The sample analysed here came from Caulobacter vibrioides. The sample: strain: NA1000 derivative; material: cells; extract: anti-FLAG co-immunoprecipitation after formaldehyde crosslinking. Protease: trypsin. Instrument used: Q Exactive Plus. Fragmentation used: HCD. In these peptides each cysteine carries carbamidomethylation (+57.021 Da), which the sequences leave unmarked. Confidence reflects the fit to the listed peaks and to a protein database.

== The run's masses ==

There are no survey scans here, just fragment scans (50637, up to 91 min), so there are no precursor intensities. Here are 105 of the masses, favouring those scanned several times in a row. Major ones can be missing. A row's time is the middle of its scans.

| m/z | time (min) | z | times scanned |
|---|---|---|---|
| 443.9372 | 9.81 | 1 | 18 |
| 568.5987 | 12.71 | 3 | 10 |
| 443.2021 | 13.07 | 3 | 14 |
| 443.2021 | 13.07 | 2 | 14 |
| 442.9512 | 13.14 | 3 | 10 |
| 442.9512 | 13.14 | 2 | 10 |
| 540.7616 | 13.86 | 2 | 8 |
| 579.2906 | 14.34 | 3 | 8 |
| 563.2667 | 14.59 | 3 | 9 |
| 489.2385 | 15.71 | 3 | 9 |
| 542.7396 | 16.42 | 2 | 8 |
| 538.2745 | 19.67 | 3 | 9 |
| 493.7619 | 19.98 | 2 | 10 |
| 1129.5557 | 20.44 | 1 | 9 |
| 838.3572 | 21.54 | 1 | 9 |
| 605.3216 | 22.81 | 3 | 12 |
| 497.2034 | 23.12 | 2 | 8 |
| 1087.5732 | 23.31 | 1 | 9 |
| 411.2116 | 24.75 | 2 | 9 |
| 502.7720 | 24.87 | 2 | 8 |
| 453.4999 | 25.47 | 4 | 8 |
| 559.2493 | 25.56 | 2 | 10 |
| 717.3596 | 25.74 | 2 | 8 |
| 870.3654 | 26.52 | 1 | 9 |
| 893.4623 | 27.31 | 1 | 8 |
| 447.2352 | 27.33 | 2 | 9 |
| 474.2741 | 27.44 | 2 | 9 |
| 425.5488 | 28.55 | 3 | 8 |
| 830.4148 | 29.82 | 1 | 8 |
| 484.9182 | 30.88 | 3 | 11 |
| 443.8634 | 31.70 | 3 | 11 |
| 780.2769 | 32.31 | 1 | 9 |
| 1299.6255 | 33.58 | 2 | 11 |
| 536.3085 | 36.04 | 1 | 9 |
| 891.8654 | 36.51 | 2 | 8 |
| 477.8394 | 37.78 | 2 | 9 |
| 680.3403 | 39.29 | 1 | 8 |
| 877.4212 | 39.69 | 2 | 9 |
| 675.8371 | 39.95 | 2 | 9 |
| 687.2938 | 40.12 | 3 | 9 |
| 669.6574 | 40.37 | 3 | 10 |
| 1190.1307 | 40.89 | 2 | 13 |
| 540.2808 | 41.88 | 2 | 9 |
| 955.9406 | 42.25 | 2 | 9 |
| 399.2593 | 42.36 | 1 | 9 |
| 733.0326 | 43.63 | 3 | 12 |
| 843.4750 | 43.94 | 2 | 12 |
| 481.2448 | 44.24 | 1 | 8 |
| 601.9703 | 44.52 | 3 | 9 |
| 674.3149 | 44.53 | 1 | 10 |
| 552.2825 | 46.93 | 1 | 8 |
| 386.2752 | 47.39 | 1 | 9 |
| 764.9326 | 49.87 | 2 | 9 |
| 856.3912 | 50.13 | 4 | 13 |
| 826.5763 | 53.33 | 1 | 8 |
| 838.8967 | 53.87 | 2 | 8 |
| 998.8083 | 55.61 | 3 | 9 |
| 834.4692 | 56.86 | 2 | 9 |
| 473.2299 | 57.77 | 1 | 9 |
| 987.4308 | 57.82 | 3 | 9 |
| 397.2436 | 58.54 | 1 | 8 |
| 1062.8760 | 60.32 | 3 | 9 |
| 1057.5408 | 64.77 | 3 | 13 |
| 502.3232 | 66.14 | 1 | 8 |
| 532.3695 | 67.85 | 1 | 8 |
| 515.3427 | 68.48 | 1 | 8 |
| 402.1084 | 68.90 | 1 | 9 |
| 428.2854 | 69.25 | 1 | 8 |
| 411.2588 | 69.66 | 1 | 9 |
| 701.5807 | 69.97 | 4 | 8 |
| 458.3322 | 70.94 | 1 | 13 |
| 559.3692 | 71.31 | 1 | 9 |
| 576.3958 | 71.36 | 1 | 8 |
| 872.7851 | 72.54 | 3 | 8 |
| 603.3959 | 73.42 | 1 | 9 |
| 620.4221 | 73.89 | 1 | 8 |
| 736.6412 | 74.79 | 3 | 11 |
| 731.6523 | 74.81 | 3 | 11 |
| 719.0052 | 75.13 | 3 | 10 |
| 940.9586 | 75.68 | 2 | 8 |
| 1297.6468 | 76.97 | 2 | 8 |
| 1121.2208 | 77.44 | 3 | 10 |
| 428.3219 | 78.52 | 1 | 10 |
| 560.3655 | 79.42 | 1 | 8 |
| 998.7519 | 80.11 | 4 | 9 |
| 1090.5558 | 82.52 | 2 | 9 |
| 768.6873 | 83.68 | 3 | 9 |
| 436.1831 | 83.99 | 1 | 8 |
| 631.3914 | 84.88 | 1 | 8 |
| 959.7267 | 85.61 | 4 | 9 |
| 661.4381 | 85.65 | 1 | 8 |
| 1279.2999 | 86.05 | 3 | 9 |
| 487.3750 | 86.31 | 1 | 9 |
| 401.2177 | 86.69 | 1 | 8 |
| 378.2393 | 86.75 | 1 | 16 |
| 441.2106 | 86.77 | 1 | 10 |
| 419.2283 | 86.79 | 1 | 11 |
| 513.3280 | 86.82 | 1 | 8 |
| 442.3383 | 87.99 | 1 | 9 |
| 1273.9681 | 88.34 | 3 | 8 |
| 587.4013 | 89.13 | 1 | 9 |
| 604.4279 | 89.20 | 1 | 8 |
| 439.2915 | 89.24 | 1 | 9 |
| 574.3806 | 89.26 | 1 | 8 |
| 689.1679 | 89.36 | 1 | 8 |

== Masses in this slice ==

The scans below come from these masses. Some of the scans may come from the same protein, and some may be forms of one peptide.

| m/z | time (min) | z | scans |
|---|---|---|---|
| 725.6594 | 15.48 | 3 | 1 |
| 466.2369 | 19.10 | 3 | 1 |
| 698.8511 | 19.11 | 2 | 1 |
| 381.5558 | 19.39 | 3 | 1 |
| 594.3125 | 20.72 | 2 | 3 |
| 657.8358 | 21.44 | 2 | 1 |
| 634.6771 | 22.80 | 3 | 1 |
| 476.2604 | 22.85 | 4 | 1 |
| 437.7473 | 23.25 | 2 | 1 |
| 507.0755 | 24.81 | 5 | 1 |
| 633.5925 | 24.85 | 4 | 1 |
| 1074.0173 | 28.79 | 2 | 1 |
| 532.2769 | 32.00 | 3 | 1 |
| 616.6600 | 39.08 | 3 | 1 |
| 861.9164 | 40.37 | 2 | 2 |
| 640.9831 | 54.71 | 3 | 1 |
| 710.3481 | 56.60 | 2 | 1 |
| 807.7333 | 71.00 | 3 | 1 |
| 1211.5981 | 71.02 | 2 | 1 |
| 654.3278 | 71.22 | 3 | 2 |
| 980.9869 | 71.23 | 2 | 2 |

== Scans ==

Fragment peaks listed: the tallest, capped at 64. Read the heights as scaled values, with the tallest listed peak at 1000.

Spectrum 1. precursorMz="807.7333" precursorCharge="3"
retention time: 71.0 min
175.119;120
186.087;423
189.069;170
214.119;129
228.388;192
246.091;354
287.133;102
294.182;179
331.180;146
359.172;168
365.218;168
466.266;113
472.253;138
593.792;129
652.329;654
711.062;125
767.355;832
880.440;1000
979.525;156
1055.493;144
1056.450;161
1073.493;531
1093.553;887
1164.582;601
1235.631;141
Assigned peaks: 294.182: y(2) +FK | 365.218: y(3) +A | 466.266: y(4) +T | 652.329: y(6) +GE | 767.355: y(7) +D | 880.440: y(8) +L | 1093.553: y(11) +GGV | 1164.582: y(12) +A | 1235.631: y(13) +A | 189.069: b(2) +GM | 246.091: b(3) +G | 359.172: b(4) +L | 1073.493: b(11) | 331.180: a(4) | 186.087: int. AN | 214.119: int. GGV | 287.133: int. TAN
Rank 1: GMGLLDEATANLAAGGVLDGETAFK, 0.90
From: Alanine--tRNA ligase (alaS, Q9A5C1)

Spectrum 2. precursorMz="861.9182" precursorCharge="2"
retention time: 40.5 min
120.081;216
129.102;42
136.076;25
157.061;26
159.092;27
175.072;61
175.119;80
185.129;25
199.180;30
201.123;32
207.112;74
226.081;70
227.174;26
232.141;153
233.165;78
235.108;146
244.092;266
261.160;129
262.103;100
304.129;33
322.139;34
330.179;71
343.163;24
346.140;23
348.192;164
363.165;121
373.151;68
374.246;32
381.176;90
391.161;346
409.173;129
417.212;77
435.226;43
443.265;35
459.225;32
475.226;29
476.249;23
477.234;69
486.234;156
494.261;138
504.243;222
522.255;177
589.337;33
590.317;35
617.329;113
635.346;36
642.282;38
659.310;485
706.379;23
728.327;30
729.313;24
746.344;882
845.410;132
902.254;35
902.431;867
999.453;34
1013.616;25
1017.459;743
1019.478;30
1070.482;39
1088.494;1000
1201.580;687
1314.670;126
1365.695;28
Assigned peaks: 175.119: y(1) +R | 232.141: y(2) +G | 475.226: y(4) +NE | 659.310: y(6) +PS | 746.344: y(7) +S | 845.410: y(8) +V | 902.431: y(9) +G | 1017.459: y(10) +D | 1088.494: y(11) +A | 1201.580: y(12) +L | 1314.670: y(13) +L | 175.072: b(2) +SS | 262.103: b(3) +S | 409.173: b(4) +F | 522.255: b(5) +L | 635.346: b(6) +L | 706.379: b(7) +A | 642.282: y(6)-NH3 | 728.327: y(7)-H2O | 729.313: y(7)-NH3 | 999.453: y(10)-H2O | 1070.482: y(11)-H2O | 157.061: b(2)-H2O | 244.092: b(3)-H2O | 391.161: b(4)-H2O | 504.243: b(5)-H2O | 617.329: b(6)-H2O | 381.176: a(4) | 494.261: a(5) | 185.129: int. LA | 199.180: int. LL-CO | 207.112: int. SF-CO | 227.174: int. LL | 233.165: int. FL-CO | 235.108: int. SF | 261.160: int. FL | 304.129: int. SSF-H2O | 322.139: int. SSF | 330.179: int. SFL-H2O | 343.163: int. ADGV | 348.192: int. SFL | 374.246: int. FLL | 435.226: int. SSFL | 120.081: immonium F
Rank 1: SSSFLLADGVSPSNEGR, 0.99
From: Alanine--tRNA ligase (alaS, Q9A5C1)

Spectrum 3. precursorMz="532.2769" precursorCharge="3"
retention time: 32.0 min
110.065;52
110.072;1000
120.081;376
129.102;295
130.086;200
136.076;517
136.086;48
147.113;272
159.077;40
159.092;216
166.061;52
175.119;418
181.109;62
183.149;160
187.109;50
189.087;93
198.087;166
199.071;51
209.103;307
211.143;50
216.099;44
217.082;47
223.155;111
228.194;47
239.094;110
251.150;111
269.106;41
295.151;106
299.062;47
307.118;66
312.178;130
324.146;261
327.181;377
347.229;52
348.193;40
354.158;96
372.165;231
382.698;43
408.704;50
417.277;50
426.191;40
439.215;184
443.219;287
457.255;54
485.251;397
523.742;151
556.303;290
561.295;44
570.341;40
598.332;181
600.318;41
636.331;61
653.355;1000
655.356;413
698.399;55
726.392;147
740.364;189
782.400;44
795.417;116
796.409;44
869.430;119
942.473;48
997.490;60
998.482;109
Assigned peaks: 175.119: y(1) +R | 312.178: y(2) +H | 443.219: y(3) +M | 556.303: y(4) +L | 653.355: y(5) +P | 327.181: y(5) 2+ | 782.400: y(6) +E | 869.430: y(7) +S | 997.490: y(9) +GA | 209.103: b(2) +HA | 372.165: b(3) +Y | 485.251: b(4) +L | 598.332: b(5) +L | 655.356: b(6) +G | 726.392: b(7) +A | 942.473: b(9) +SE | 295.151: y(2)-NH3 | 426.191: y(3)-NH3 | 636.331: y(5)-NH3 | 382.698: y(6)-H2O 2+ | 354.158: b(3)-H2O | 795.417: b(8)-H2O | 181.109: a(2) | 457.255: a(4) | 570.341: a(5) | 698.399: a(7) | 159.077: int. AS | 183.149: int. PL-CO | 189.087: int. SE-CO | 198.087: int. GAS-H2O | 199.071: int. SE-H2O | 211.143: int. PL | 216.099: int. GAS | 217.082: int. SE | 269.106: int. MH | 348.193: int. AYL | 110.072: immonium H | 136.076: immonium Y
Rank 1: HAYLLGASEPLMHR, 0.99
From: Alanine--tRNA ligase (alaS, Q9A5C1)

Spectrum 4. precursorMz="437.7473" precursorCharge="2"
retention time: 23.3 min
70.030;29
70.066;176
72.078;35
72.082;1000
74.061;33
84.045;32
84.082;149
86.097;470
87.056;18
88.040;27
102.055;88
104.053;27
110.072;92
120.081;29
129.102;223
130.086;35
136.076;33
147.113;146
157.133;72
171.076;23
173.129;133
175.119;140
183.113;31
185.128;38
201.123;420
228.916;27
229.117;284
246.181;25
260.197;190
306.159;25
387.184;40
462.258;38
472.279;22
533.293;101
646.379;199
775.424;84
Assigned peaks: 147.113: y(1) +K | 260.197: y(2) +L | 462.258: y(4) +SD | 533.293: y(5) +A | 646.379: y(6) +L | 775.424: y(7) +E | 229.117: b(2) +VE | 129.102: y(1)-H2O | 130.086: y(1)-NH3 | 201.123: a(2) | 157.133: int. LA-CO | 185.128: int. LA | 72.082: immonium V | 84.045: immonium E-H2O | 84.082: immonium K-NH3 | 86.097: immonium L/I | 88.040: immonium D | 102.055: immonium E
Rank 1: VELASDLK, 0.99
From: Alanine--tRNA ligase (alaS, Q9A5C1)

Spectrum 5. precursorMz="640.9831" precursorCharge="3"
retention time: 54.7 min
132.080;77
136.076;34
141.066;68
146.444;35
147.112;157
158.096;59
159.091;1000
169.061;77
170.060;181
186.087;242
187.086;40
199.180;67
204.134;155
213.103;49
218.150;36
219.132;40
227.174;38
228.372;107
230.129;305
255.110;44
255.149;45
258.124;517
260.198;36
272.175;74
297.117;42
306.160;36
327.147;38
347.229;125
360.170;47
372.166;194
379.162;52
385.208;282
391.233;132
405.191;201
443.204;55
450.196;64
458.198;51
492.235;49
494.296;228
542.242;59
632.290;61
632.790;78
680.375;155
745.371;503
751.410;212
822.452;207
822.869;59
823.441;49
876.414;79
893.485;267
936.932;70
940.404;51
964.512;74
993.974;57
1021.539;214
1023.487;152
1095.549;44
Assigned peaks: 147.112: y(1) +K | 260.198: y(2) +I | 347.229: y(3) +S | 494.296: y(4) +F | 680.375: y(5) +W | 751.410: y(6) +A | 822.452: y(7) +A | 893.485: y(8) +A | 964.512: y(9) +A | 1021.539: y(10) +G | 186.087: b(2) +AN | 372.166: b(3) +W | 443.204: b(4) +A | 169.061: b(2)-NH3 | 230.129: int. WA-CO | 258.124: int. WA | 405.191: int. AWF | 159.091: immonium W
Rank 1: ANWAGSGQQGAAAAWFSIK, 0.99
From: Alanine--tRNA ligase (alaS, Q9A5C1)

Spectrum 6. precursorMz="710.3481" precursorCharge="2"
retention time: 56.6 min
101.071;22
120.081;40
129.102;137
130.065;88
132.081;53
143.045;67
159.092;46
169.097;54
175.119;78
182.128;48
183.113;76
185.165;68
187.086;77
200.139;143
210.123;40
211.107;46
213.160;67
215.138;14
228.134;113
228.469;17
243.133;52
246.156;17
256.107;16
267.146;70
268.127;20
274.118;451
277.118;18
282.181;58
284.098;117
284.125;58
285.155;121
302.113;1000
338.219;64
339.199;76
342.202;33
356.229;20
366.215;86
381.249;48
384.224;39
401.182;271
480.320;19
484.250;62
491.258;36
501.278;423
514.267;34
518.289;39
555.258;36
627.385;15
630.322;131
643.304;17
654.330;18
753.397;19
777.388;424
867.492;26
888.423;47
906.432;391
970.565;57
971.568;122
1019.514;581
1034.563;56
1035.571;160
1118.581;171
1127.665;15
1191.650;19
Assigned peaks: 175.119: y(1) +R | 246.156: y(2) +A | 501.278: y(5) +PAS | 630.322: y(6) +E | 777.388: y(7) +F | 906.432: y(8) +E | 1019.514: y(9) +L | 1118.581: y(10) +V | 302.113: b(2) +DW | 401.182: b(3) +V | 514.267: b(4) +L | 643.304: b(5) +E | 484.250: y(5)-NH3 | 888.423: y(8)-H2O | 274.118: a(2) | 169.097: int. PA | 185.165: int. VL-CO | 213.160: int. VL | 215.138: int. LE-CO | 243.133: int. LE | 277.118: int. EF | 342.202: int. VLE | 120.081: immonium F | 159.092: immonium W
Rank 1: DWVLEFEPASAR, 0.99
From: Electron transport complex I subunit, NADH-ubiquinone oxidoreductase (CCNA_01453, A0A0H3C847)
Further peaks fit a co-eluting peptide: QVGVPALVVFM[+15.9949]NK, 2+, precursor 709.40. Ions: 228.134: b(2) | 285.155: b(3) | 384.224: b(4) | 555.258: y(4) | 654.330: y(5) | 753.397: y(6) | 1034.563: y(9)

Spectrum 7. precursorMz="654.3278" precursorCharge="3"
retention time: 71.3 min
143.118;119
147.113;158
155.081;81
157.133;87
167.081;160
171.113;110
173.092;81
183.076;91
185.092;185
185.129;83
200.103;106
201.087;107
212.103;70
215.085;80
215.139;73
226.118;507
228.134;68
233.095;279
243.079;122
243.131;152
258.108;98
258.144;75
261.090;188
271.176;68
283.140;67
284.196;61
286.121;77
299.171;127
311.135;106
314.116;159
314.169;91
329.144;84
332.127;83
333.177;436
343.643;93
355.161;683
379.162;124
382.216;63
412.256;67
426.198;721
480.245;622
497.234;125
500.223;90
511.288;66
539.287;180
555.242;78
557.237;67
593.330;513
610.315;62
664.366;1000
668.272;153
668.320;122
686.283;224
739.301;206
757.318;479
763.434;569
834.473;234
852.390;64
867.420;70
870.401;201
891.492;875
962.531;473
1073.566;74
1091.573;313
Assigned peaks: 147.113: y(1) +K | 333.177: y(3) +GE | 480.245: y(4) +F | 593.330: y(5) +L | 664.366: y(6) +A | 763.434: y(7) +V | 834.473: y(8) +A | 891.492: y(9) +G | 962.531: y(10) +A | 1091.573: y(11) +E | 261.090: b(2) +EM | 332.127: b(3) +A | 557.237: b(5) +PQ | 686.283: b(6) +E | 757.318: b(7) +A | 870.401: b(8) +I | 258.144: y(2)-H2O | 1073.566: y(11)-H2O | 243.079: b(2)-H2O | 314.116: b(3)-H2O | 668.272: b(6)-H2O | 739.301: b(7)-H2O | 852.390: b(8)-H2O | 233.095: a(2) | 143.118: int. AV-CO | 157.133: int. AI-CO | 171.113: int. AV | 173.092: int. EA-CO | 183.076: int. EA-H2O | 185.129: int. AI | 200.103: int. AGA | 201.087: int. EA | 215.139: int. IE-CO | 226.118: int. PQ | 228.134: int. GAV | 243.131: int. IE | 258.108: int. QE | 284.196: int. VAL | 299.171: int. AGAV | 311.135: int. QEA-H2O | 314.169: int. EAI | 329.144: int. QEA | 355.161: int. PQE | 426.198: int. APQE | 668.320: int. PQEAIE
Rank 1: EMAPQEAIEAGAVALFGEK, 0.99
From: Alanine--tRNA ligase (alaS, Q9A5C1)

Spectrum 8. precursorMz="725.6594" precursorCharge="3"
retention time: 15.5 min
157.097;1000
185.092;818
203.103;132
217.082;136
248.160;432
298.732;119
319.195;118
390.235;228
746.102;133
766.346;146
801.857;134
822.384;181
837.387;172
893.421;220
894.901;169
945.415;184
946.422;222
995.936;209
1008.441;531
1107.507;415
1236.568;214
Assigned peaks: 248.160: y(2) +TK | 319.195: y(3) +A | 390.235: y(4) +A | 822.384: y(8) | 893.421: y(9) +A | 1008.441: y(10) +D | 1107.507: y(11) +V | 1236.568: y(12) +E | 766.346: y(15) 2+ +ASH | 801.857: y(16) 2+ +A | 837.387: y(17) 2+ +A | 894.901: y(18) 2+ +D | 945.415: y(19) 2+ +T | 995.936: y(20) 2+ +T | 185.092: b(2) +SP | 157.097: a(2) | 203.103: int. TT | 217.082: int. TD
Rank 1: SPTTDAAASHEVDASESEAATK, 0.99
From: TetR-family transcriptional regulator (CCNA_02161, A0A0H3C9Q1)

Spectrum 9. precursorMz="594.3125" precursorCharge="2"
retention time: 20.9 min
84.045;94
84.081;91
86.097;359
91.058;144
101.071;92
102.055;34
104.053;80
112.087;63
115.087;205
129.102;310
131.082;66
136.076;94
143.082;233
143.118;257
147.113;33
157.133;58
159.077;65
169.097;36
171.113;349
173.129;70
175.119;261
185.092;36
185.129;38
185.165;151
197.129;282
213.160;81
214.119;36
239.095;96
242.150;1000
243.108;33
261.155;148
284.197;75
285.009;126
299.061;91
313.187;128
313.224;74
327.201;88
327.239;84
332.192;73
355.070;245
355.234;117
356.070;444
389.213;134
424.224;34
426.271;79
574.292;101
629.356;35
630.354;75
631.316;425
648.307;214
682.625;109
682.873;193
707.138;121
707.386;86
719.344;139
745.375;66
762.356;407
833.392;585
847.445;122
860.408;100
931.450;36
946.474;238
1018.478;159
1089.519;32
Assigned peaks: 147.113: y(1) +K | 261.155: y(3) +GG | 332.192: y(4) +A | 389.213: y(5) +G | 574.292: y(7) +GQ | 631.316: y(8) +G | 762.356: y(9) +M | 833.392: y(10) +A | 946.474: y(11) +I | 143.082: b(2) +AA | 242.150: b(3) +V | 355.234: b(4) +I | 426.271: b(5) +A | 129.102: y(1)-H2O | 115.087: a(2) | 327.239: a(4) | 143.118: int. AV-CO | 157.133: int. IA-CO | 171.113: int. AV | 185.129: int. IA | 185.165: int. VI-CO | 213.160: int. VI | 243.108: int. GGQ | 284.197: int. AVI | 84.045: immonium Q-NH3 | 84.081: immonium K-NH3 | 86.097: immonium L/I | 101.071: immonium Q | 104.053: immonium M
Rank 1: AAVIAMGGQGAGGK, 0.99
From: Alanine--tRNA ligase (alaS, Q9A5C1)

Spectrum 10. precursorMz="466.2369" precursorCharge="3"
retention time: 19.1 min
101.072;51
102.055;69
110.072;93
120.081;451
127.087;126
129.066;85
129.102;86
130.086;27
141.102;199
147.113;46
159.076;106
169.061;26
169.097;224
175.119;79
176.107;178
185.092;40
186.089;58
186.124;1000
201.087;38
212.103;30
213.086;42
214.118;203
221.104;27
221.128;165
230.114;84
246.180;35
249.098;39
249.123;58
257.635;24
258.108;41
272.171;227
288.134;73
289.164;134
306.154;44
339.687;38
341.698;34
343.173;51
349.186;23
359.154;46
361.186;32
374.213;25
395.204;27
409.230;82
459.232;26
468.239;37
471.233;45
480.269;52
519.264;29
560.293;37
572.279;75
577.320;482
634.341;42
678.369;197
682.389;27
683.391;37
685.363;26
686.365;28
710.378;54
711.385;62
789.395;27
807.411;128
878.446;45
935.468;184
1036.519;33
Assigned peaks: 175.119: y(1) +R | 272.171: y(2) +P | 409.230: y(3) +H | 480.269: y(4) +A | 577.320: y(5) +P | 289.164: y(5) 2+ | 678.369: y(6) +T | 339.687: y(6) 2+ | 807.411: y(7) +E | 878.446: y(8) +A | 935.468: y(9) +G | 468.239: y(9) 2+ | 1036.519: y(10) +T | 214.118: b(2) +NV | 361.186: b(3) +F | 560.293: y(5)-NH3 | 789.395: y(7)-H2O | 395.204: y(7)-H2O 2+ | 459.232: y(9)-H2O 2+ | 343.173: b(3)-H2O | 572.279: b(6)-H2O | 186.124: a(2) | 101.072: int. GA-CO | 129.066: int. GA | 141.102: int. PA-CO | 159.076: int. TG | 169.097: int. PA | 201.087: int. AE | 212.103: int. TGA-H2O | 221.128: int. FT-CO | 230.114: int. TGA | 249.123: int. FT | 258.108: int. GAE | 306.154: int. PAH | 359.154: int. TGAE | 102.055: immonium E | 110.072: immonium H | 120.081: immonium F
Rank 1: NVFTGAETPAHPR, 0.99
From: Alanine--tRNA ligase (alaS, Q9A5C1)

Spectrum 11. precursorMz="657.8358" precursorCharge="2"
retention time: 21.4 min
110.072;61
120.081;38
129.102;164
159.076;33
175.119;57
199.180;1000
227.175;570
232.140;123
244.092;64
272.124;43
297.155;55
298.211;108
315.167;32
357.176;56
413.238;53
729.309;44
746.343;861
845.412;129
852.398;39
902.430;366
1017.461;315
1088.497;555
Relative to scan 2, the neutral mass is about 408.16 Da lighter. Shared peaks include that scan's y(1), y(2), y(7), y(8), y(9), y(10) and y(11). Moved by the same mass: that scan's b(6) to 227.175 (b(2) here), b(7) to 298.211 (b(3) here).
Assigned peaks: 175.119: y(1) +R | 232.140: y(2) +G | 746.343: y(7) | 845.412: y(8) +V | 902.430: y(9) +G | 1017.461: y(10) +D | 1088.497: y(11) +A | 227.175: b(2) +LL | 298.211: b(3) +A | 413.238: b(4) +D | 729.309: y(7)-NH3 | 199.180: a(2) | 244.092: int. NE | 272.124: int. DGV | 357.176: int. LADG
Rank 1: LLADGVSPSNEGR, 0.99
From: Alanine--tRNA ligase (alaS, Q9A5C1)

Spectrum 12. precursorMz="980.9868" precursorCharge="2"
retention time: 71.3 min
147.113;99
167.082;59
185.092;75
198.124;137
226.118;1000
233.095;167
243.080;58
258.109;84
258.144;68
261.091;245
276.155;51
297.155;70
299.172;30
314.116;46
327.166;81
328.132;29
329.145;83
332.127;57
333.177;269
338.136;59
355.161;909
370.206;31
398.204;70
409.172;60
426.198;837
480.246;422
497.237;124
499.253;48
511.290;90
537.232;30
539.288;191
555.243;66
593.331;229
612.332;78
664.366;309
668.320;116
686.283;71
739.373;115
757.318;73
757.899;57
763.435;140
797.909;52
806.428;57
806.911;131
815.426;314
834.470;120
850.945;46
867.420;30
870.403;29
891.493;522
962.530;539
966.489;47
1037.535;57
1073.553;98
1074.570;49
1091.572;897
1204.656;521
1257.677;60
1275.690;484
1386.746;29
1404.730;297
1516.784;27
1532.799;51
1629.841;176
The same neutral mass as scan 7, at another charge and at about the same time. Shared peaks include that scan's y(4), y(5), y(6), y(7), y(8), y(9), y(10) and y(11).
Assigned peaks: 147.113: y(1) +K | 276.155: y(2) +E | 333.177: y(3) +G | 480.246: y(4) +F | 593.331: y(5) +L | 664.366: y(6) +A | 763.435: y(7) +V | 834.470: y(8) +A | 891.493: y(9) +G | 962.530: y(10) +A | 1091.572: y(11) +E | 1204.656: y(12) +I | 1275.690: y(13) +A | 1404.730: y(14) +E | 1532.799: y(15) +Q | 1629.841: y(16) +P | 815.426: y(16) 2+ | 850.945: y(17) 2+ +A | 261.091: b(2) +EM | 332.127: b(3) +A | 686.283: b(6) +PQE | 757.318: b(7) +A | 870.403: b(8) +I | 258.144: y(2)-H2O | 1073.553: y(11)-H2O | 1257.677: y(13)-H2O | 757.899: y(15)-H2O 2+ | 806.428: y(16)-H2O 2+ | 806.911: y(16)-NH3 2+ | 243.080: b(2)-H2O | 314.116: b(3)-H2O | 233.095: a(2) | 198.124: int. PQ-CO | 226.118: int. PQ | 258.109: int. QE | 297.155: int. APQ | 299.172: int. AGAV | 329.145: int. QEA | 355.161: int. PQE | 426.198: int. APQE | 668.320: int. PQEAIE
Rank 1: EMAPQEAIEAGAVALFGEK, 0.99
From: Alanine--tRNA ligase (alaS, Q9A5C1)

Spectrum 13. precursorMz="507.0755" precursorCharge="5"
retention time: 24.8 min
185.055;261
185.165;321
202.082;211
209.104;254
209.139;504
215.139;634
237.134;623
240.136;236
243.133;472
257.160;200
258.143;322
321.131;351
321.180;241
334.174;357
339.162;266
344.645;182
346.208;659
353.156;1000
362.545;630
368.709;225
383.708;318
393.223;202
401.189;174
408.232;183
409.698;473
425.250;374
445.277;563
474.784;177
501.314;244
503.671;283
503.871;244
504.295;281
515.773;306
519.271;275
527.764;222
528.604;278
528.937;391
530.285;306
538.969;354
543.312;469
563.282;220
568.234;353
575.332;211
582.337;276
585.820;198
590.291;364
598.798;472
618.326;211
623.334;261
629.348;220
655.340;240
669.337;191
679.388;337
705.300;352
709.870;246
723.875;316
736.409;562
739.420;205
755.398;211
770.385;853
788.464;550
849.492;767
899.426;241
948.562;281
Assigned peaks: 346.208: y(3) +AQK | 445.277: y(4) +V | 582.337: y(5) +H | 679.388: y(6) +P | 736.409: y(7) +G | 368.709: y(7) 2+ | 849.492: y(8) +L | 425.250: y(8) 2+ | 948.562: y(9) +V | 474.784: y(9) 2+ | 543.312: y(10) 2+ +H | 362.545: y(10) 3+ | 408.232: y(11) 3+ +H | 739.420: y(14) 2+ +AAL | 538.969: y(15) 3+ +H | 202.082: b(2) +SN | 705.300: b(7) | 353.156: b(7) 2+ | 409.698: b(8) 2+ +L | 527.764: b(10) 2+ +VH | 563.282: b(11) 2+ +A | 598.798: b(12) 2+ +A | 655.340: b(13) 2+ +L | 723.875: b(14) 2+ +H | 528.604: b(15) 3+ +H | 618.326: b(18) 3+ +VLG | 257.160: y(2)-H2O | 258.143: y(2)-NH3 | 185.055: b(2)-NH3 | 321.131: b(3)-H2O | 344.645: b(7)-NH3 2+ | 401.189: b(8)-NH3 2+ | 590.291: b(12)-NH3 2+ | 503.671: prec-NH3 5+ | 209.104: int. AH | 209.139: int. VH-CO | 237.134: int. VH | 393.223: int. AAHL | 503.871: prec-NH3 5+ M+1 | 528.937: b(15) 3+ M+1
Rank 1: SNHSAAHLVHAALHHVLGPHVAQK, 0.99
From: Alanine--tRNA ligase (alaS, Q9A5C1)

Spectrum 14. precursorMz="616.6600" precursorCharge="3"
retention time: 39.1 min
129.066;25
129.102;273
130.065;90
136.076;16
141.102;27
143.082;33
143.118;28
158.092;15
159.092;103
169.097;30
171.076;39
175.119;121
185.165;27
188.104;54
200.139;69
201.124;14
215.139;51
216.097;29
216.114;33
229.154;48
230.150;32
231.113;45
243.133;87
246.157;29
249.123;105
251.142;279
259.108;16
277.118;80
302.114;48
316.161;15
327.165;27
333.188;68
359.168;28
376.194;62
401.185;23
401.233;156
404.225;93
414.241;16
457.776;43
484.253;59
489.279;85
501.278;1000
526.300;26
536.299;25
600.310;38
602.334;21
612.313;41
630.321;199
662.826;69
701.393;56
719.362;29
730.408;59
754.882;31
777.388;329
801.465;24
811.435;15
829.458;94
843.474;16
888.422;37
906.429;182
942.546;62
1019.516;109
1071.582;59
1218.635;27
Against scan 6, this peptide measures about 428.28 Da heavier. Recurring here: scan 6's y(1), y(2), y(5), y(6), y(7), y(8) and y(9). Shifted by that mass: scan 6's b(3) to 829.458 (b(7) here), b(4) to 942.546 (b(8) here), b(5) to 1071.582 (b(9) here).
Assigned peaks: 175.119: y(1) +R | 246.157: y(2) +A | 333.188: y(3) +S | 404.225: y(4) +A | 501.278: y(5) +P | 251.142: y(5) 2+ | 630.321: y(6) +E | 777.388: y(7) +F | 906.429: y(8) +E | 1019.516: y(9) +L | 200.139: b(2) +AK | 829.458: b(7) | 942.546: b(8) +L | 1071.582: b(9) +E | 536.299: b(9) 2+ | 158.092: y(1)-NH3 | 316.161: y(3)-NH3 | 484.253: y(5)-NH3 | 612.313: y(6)-H2O | 888.422: y(8)-H2O | 526.300: b(5)-H2O | 801.465: a(7) | 141.102: int. PA-CO | 169.097: int. PA | 215.139: int. LE-CO | 230.150: int. KT | 243.133: int. LE | 249.123: int. EF-CO | 259.108: int. EF-H2O | 277.118: int. EF | 302.114: int. DW | 327.165: int. PASA | 401.185: int. DWV | 159.092: immonium W
Rank 1: AKTKDWVLEFEPASAR, 0.98
From: Electron transport complex I subunit, NADH-ubiquinone oxidoreductase (CCNA_01453, A0A0H3C847)

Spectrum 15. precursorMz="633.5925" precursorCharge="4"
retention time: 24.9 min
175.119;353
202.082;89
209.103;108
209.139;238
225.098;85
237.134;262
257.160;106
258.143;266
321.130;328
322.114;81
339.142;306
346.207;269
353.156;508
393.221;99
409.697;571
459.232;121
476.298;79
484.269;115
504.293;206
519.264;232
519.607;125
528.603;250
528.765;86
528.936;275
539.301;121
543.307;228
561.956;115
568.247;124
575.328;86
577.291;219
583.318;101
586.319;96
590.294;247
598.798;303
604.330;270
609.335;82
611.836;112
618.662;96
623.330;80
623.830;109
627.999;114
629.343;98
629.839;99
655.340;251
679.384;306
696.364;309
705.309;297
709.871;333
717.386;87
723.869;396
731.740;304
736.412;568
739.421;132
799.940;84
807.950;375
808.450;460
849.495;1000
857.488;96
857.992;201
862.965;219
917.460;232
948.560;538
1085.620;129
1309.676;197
Same neutral mass as scan 13, in a different charge state and at about the same time. The peaks in common include that scan's b(15) 3+, y(3), y(6), y(7), y(8), y(9), y(10) 2+ and y(14) 2+.
Assigned peaks: 346.207: y(3) +AQK | 679.384: y(6) +PHV | 736.412: y(7) +G | 849.495: y(8) +L | 948.560: y(9) +V | 1085.620: y(10) +H | 543.307: y(10) 2+ | 611.836: y(11) 2+ +H | 739.421: y(14) 2+ +AAL | 807.950: y(15) 2+ +H | 857.488: y(16) 2+ +V | 731.740: y(21) 3+ | 202.082: b(2) +SN | 339.142: b(3) +H | 568.247: b(6) +SAA | 705.309: b(7) +H | 353.156: b(7) 2+ | 409.697: b(8) 2+ +L | 917.460: b(9) +V | 459.232: b(9) 2+ | 598.798: b(12) 2+ +HAA | 1309.676: b(13) +L | 655.340: b(13) 2+ | 723.869: b(14) 2+ +H | 528.603: b(15) 3+ +H | 696.364: b(20) 3+ | 257.160: y(2)-H2O | 258.143: y(2)-NH3 | 321.130: b(3)-H2O | 322.114: b(3)-NH3 | 590.294: b(12)-NH3 2+ | 629.343: prec-NH3 4+ | 209.103: int. AH | 209.139: int. VH-CO | 225.098: int. HS | 237.134: int. VH | 393.221: int. AAHL | 528.936: b(15) 3+ M+1 | 808.450: y(15) 2+ M+1
Rank 1: SNHSAAHLVHAALHHVLGPHVAQK, 0.99
From: Alanine--tRNA ligase (alaS, Q9A5C1)

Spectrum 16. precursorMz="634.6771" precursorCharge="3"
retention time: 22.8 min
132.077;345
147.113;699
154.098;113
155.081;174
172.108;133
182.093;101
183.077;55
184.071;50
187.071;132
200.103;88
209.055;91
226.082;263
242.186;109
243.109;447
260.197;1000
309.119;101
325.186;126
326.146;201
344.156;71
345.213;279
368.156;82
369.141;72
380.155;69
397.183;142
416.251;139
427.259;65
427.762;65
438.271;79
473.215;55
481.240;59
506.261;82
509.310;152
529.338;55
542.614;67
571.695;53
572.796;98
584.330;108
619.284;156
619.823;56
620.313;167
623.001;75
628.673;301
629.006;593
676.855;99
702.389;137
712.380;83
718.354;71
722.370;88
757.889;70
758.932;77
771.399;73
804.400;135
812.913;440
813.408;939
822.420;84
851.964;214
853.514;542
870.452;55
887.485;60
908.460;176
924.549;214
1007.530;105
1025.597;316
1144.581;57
Assigned peaks: 147.113: y(1) +K | 260.197: y(2) +L | 584.330: y(10) 2+ | 702.389: y(12) 2+ +HV | 758.932: y(13) 2+ +L | 851.964: y(15) 2+ +GE | 887.485: y(16) 2+ +A | 200.103: b(2) +QA | 242.186: y(2)-H2O | 182.093: b(2)-H2O | 183.077: b(2)-NH3 | 368.156: b(4)-H2O | 369.141: b(4)-NH3 | 481.240: b(5)-H2O | 619.284: b(6)-NH3 | 718.354: b(7)-NH3 | 506.261: b(9)-NH3 2+ | 619.823: b(11)-H2O 2+ | 620.313: b(11)-NH3 2+ | 676.855: b(12)-NH3 2+ | 712.380: b(13)-NH3 2+ | 812.913: b(15)-H2O 2+ | 813.408: b(15)-NH3 2+ | 172.108: a(2) | 628.673: prec-H2O 3+ | 629.006: prec-NH3 3+ | 187.071: int. GE
Rank 1: QAGELHVHRVELASDLK, 0.90
From: Alanine--tRNA ligase (alaS, Q9A5C1)

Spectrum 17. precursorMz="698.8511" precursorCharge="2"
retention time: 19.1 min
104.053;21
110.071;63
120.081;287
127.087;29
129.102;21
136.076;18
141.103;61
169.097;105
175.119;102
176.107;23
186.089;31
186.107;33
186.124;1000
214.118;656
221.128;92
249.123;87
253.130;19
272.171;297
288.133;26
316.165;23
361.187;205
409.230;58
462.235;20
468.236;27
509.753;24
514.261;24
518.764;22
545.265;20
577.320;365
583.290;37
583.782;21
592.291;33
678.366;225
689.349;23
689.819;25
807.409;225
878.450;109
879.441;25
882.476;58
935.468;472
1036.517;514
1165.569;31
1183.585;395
The same neutral mass as scan 10, at another charge and at about the same time. Shared peaks include that scan's y(3), y(5), y(6), y(7), y(8), y(9), y(9) 2+ and y(10).
Assigned peaks: 175.119: y(1) +R | 272.171: y(2) +P | 409.230: y(3) +H | 577.320: y(5) +PA | 678.366: y(6) +T | 807.409: y(7) +E | 878.450: y(8) +A | 935.468: y(9) +G | 468.236: y(9) 2+ | 1036.517: y(10) +T | 518.764: y(10) 2+ | 1183.585: y(11) +F | 592.291: y(11) 2+ | 214.118: b(2) +NV | 361.187: b(3) +F | 462.235: b(4) +T | 509.753: y(10)-H2O 2+ | 1165.569: y(11)-H2O | 583.290: y(11)-H2O 2+ | 583.782: y(11)-NH3 2+ | 186.124: a(2) | 141.103: int. PA-CO | 169.097: int. PA | 221.128: int. FT-CO | 249.123: int. FT | 110.071: immonium H | 120.081: immonium F
Rank 1: NVFTGAETPAHPR, 0.99
From: Alanine--tRNA ligase (alaS, Q9A5C1)

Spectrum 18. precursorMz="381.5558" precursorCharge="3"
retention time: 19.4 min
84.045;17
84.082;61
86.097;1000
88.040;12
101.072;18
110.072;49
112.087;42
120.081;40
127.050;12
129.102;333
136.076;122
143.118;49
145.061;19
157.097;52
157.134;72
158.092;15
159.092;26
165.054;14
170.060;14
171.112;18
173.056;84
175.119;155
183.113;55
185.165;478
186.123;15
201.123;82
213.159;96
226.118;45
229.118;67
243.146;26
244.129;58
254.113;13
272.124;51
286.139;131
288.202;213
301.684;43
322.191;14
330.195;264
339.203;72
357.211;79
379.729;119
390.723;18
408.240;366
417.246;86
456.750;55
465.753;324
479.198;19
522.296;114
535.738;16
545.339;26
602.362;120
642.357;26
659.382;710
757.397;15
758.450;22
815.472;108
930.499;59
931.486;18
Assigned peaks: 175.119: y(1) +R | 288.202: y(2) +L | 417.246: y(3) +E | 545.339: y(4) +K | 602.362: y(5) +G | 301.684: y(5) 2+ | 659.382: y(6) +G | 330.195: y(6) 2+ | 758.450: y(7) +V | 379.729: y(7) 2+ | 815.472: y(8) +G | 408.240: y(8) 2+ | 930.499: y(9) +D | 465.753: y(9) 2+ | 522.296: y(10) 2+ +L | 213.159: b(2) +VL | 158.092: y(1)-NH3 | 642.357: y(6)-NH3 | 456.750: y(9)-H2O 2+ | 185.165: a(2) | 129.102: int. GV-CO | 145.061: int. DG-CO | 157.097: int. GV | 173.056: int. DG | 186.123: int. GK | 201.123: int. LD-CO | 229.118: int. LD | 243.146: int. GGK | 272.124: int. DGV | 286.139: int. LDG | 84.045: immonium E-H2O | 84.082: immonium K-NH3 | 86.097: immonium L/I | 88.040: immonium D | 112.087: immonium R-NH3
Rank 1: VLDGVGGKELR, 0.99
From: Alanine--tRNA ligase (alaS, Q9A5C1)

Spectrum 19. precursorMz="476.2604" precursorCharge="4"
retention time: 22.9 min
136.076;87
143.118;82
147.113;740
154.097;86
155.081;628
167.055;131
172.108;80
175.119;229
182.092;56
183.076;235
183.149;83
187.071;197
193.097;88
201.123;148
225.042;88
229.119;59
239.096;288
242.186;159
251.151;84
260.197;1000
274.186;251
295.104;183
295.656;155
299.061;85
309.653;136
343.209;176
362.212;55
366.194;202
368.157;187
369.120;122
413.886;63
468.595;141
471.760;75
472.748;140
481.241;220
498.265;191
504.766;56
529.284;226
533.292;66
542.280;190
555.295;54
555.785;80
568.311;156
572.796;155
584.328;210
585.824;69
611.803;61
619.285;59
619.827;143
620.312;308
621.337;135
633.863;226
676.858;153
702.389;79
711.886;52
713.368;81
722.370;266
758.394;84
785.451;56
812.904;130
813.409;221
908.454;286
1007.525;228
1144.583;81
The same neutral mass as scan 16, at another charge and at about the same time. Shared peaks include scan 16's y(1), y(2), y(10) 2+ and y(12) 2+.
Assigned peaks: 147.113: y(1) +K | 260.197: y(2) +L | 533.292: y(5) +ASD | 584.328: y(10) 2+ | 633.863: y(11) 2+ +V | 702.389: y(12) 2+ +H | 468.595: y(12) 3+ | 568.311: y(15) 3+ +GEL | 242.186: y(2)-H2O | 758.394: y(7)-NH3 | 182.092: b(2)-H2O | 183.076: b(2)-NH3 | 368.157: b(4)-H2O | 481.241: b(5)-H2O | 619.285: b(6)-NH3 | 309.653: b(6)-H2O 2+ | 619.827: b(11)-H2O 2+ | 620.312: b(11)-NH3 2+ | 676.858: b(12)-NH3 2+ | 711.886: b(13)-H2O 2+ | 812.904: b(15)-H2O 2+ | 813.409: b(15)-NH3 2+ | 172.108: a(2) | 471.760: prec-H2O 4+ | 187.071: int. GE | 201.123: int. VE-CO | 229.119: int. VE | 251.151: int. LH
Rank 1: QAGELHVHRVELASDLK, 0.90
From: Alanine--tRNA ligase (alaS, Q9A5C1)

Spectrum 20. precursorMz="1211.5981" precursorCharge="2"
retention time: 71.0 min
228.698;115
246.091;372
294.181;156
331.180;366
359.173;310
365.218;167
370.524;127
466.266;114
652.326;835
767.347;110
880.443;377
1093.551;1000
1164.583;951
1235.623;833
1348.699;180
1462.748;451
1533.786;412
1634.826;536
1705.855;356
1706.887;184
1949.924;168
Assigned peaks: 294.181: y(2) +FK | 365.218: y(3) +A | 466.266: y(4) +T | 652.326: y(6) +GE | 767.347: y(7) +D | 880.443: y(8) +L | 1093.551: y(11) +GGV | 1164.583: y(12) +A | 1235.623: y(13) +A | 1348.699: y(14) +L | 1462.748: y(15) +N | 1533.786: y(16) +A | 1634.826: y(17) +T | 1705.855: y(18) +A | 1949.924: y(20) +DE | 246.091: b(3) +GMG | 359.173: b(4) +L | 331.180: a(4)
Rank 1: GMGLLDEATANLAAGGVLDGETAFK at M+1, 0.99
From: Alanine--tRNA ligase (alaS, Q9A5C1)

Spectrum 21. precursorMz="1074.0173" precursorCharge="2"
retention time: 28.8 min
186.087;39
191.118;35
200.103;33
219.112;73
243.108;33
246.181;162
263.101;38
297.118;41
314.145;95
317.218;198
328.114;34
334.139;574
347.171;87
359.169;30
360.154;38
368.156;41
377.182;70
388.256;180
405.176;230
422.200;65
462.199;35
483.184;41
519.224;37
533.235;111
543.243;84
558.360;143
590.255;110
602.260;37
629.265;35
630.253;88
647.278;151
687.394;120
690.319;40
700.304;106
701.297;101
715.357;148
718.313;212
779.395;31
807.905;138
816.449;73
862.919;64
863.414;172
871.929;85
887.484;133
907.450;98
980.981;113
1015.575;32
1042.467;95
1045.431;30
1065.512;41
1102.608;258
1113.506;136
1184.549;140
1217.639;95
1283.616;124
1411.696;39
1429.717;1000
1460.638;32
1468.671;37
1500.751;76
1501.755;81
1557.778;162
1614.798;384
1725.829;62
Assigned peaks: 246.181: y(2) +VK | 317.218: y(3) +A | 388.256: y(4) +A | 558.360: y(6) +GL | 816.449: y(8) +EE | 887.484: y(9) +A | 1015.575: y(10) +K | 1102.608: y(11) +S | 1217.639: y(12) +D | 1429.717: y(14) +PD | 715.357: y(14) 2+ | 1500.751: y(15) +A | 1557.778: y(16) +G | 779.395: y(16) 2+ | 1614.798: y(17) +G | 807.905: y(17) 2+ | 871.929: y(18) 2+ +Q | 907.450: y(19) 2+ +A | 980.981: y(20) 2+ +F | 334.139: b(3) +ADF | 405.176: b(4) +A | 533.235: b(5) +Q | 590.255: b(6) +G | 647.278: b(7) +G | 718.313: b(8) +A | 1045.431: b(11) +PDD | 1460.638: b(15) | 1411.696: y(14)-H2O | 1725.829: y(18)-NH3 | 862.919: y(18)-H2O 2+ | 863.414: y(18)-NH3 2+ | 629.265: b(7)-H2O | 630.253: b(7)-NH3 | 700.304: b(8)-H2O | 701.297: b(8)-NH3 | 377.182: a(4) | 690.319: a(8) | 1065.512: prec-NH3 2+ | 186.087: int. QG | 191.118: int. FA-CO | 200.103: int. AQ | 219.112: int. FA | 243.108: int. QGG | 263.101: int. DF | 314.145: int. AQGG | 328.114: int. PDD | 347.171: int. FAQ | 462.199: int. DFAQ | 543.243: int. PDDSK | 1501.755: y(15) M+1
Rank 1: ADFAQGGAPDDSKAEEGLAAVK, 0.99
From: Alanine--tRNA ligase (alaS, Q9A5C1)

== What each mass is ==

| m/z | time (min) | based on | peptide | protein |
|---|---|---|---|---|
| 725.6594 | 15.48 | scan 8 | SPTTDAAASHEVDASESEAATK | TetR-family transcriptional regulator (A0A0H3C9Q1) |
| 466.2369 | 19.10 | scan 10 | NVFTGAETPAHPR | alaS |
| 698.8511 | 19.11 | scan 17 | NVFTGAETPAHPR | alaS |
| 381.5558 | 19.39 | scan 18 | VLDGVGGKELR | alaS |
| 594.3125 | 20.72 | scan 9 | AAVIAMGGQGAGGK | alaS |
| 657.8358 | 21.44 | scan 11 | LLADGVSPSNEGR | alaS |
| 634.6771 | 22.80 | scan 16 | QAGELHVHRVELASDLK | alaS |
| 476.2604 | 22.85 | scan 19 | QAGELHVHRVELASDLK | alaS |
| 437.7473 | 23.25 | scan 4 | VELASDLK | alaS |
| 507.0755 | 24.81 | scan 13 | SNHSAAHLVHAALHHVLGPHVAQK | alaS |
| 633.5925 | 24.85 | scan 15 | SNHSAAHLVHAALHHVLGPHVAQK | alaS |
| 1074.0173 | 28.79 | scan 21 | ADFAQGGAPDDSKAEEGLAAVK | alaS |
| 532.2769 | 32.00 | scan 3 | HAYLLGASEPLMHR | alaS |
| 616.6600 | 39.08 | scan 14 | AKTKDWVLEFEPASAR | Electron transport complex I subunit, NADH-ubiquinone oxidoreductase (A0A0H3C847) |
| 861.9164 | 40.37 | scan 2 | SSSFLLADGVSPSNEGR | alaS |
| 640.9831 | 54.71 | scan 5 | ANWAGSGQQGAAAAWFSIK | alaS |
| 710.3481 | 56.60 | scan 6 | DWVLEFEPASAR | Electron transport complex I subunit, NADH-ubiquinone oxidoreductase (A0A0H3C847) |
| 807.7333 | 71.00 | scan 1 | GMGLLDEATANLAAGGVLDGETAFK | alaS |
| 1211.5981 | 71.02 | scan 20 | GMGLLDEATANLAAGGVLDGETAFK at M+1 | alaS |
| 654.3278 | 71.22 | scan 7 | EMAPQEAIEAGAVALFGEK | alaS |
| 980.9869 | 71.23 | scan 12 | EMAPQEAIEAGAVALFGEK | alaS |

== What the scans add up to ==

- Scans 1, 2, 3, 4, 5, 7, 9, 10, 11, 12, 13, 15, 16, 17, 18, 19, 20 and 21: 13 peptides of Alanine--tRNA ligase (alaS, Q9A5C1). These scans cover residues 48-60, 282-298, 312-325, 366-390, 431-449, 526-542, 561-584, 629-647, 783-793 and 840-875 of its 880 residues.
- Scans 6 and 14: 2 peptides of Electron transport complex I subunit, NADH-ubiquinone oxidoreductase (CCNA_01453, A0A0H3C847). These scans cover residues 18-33 of its 101 residues.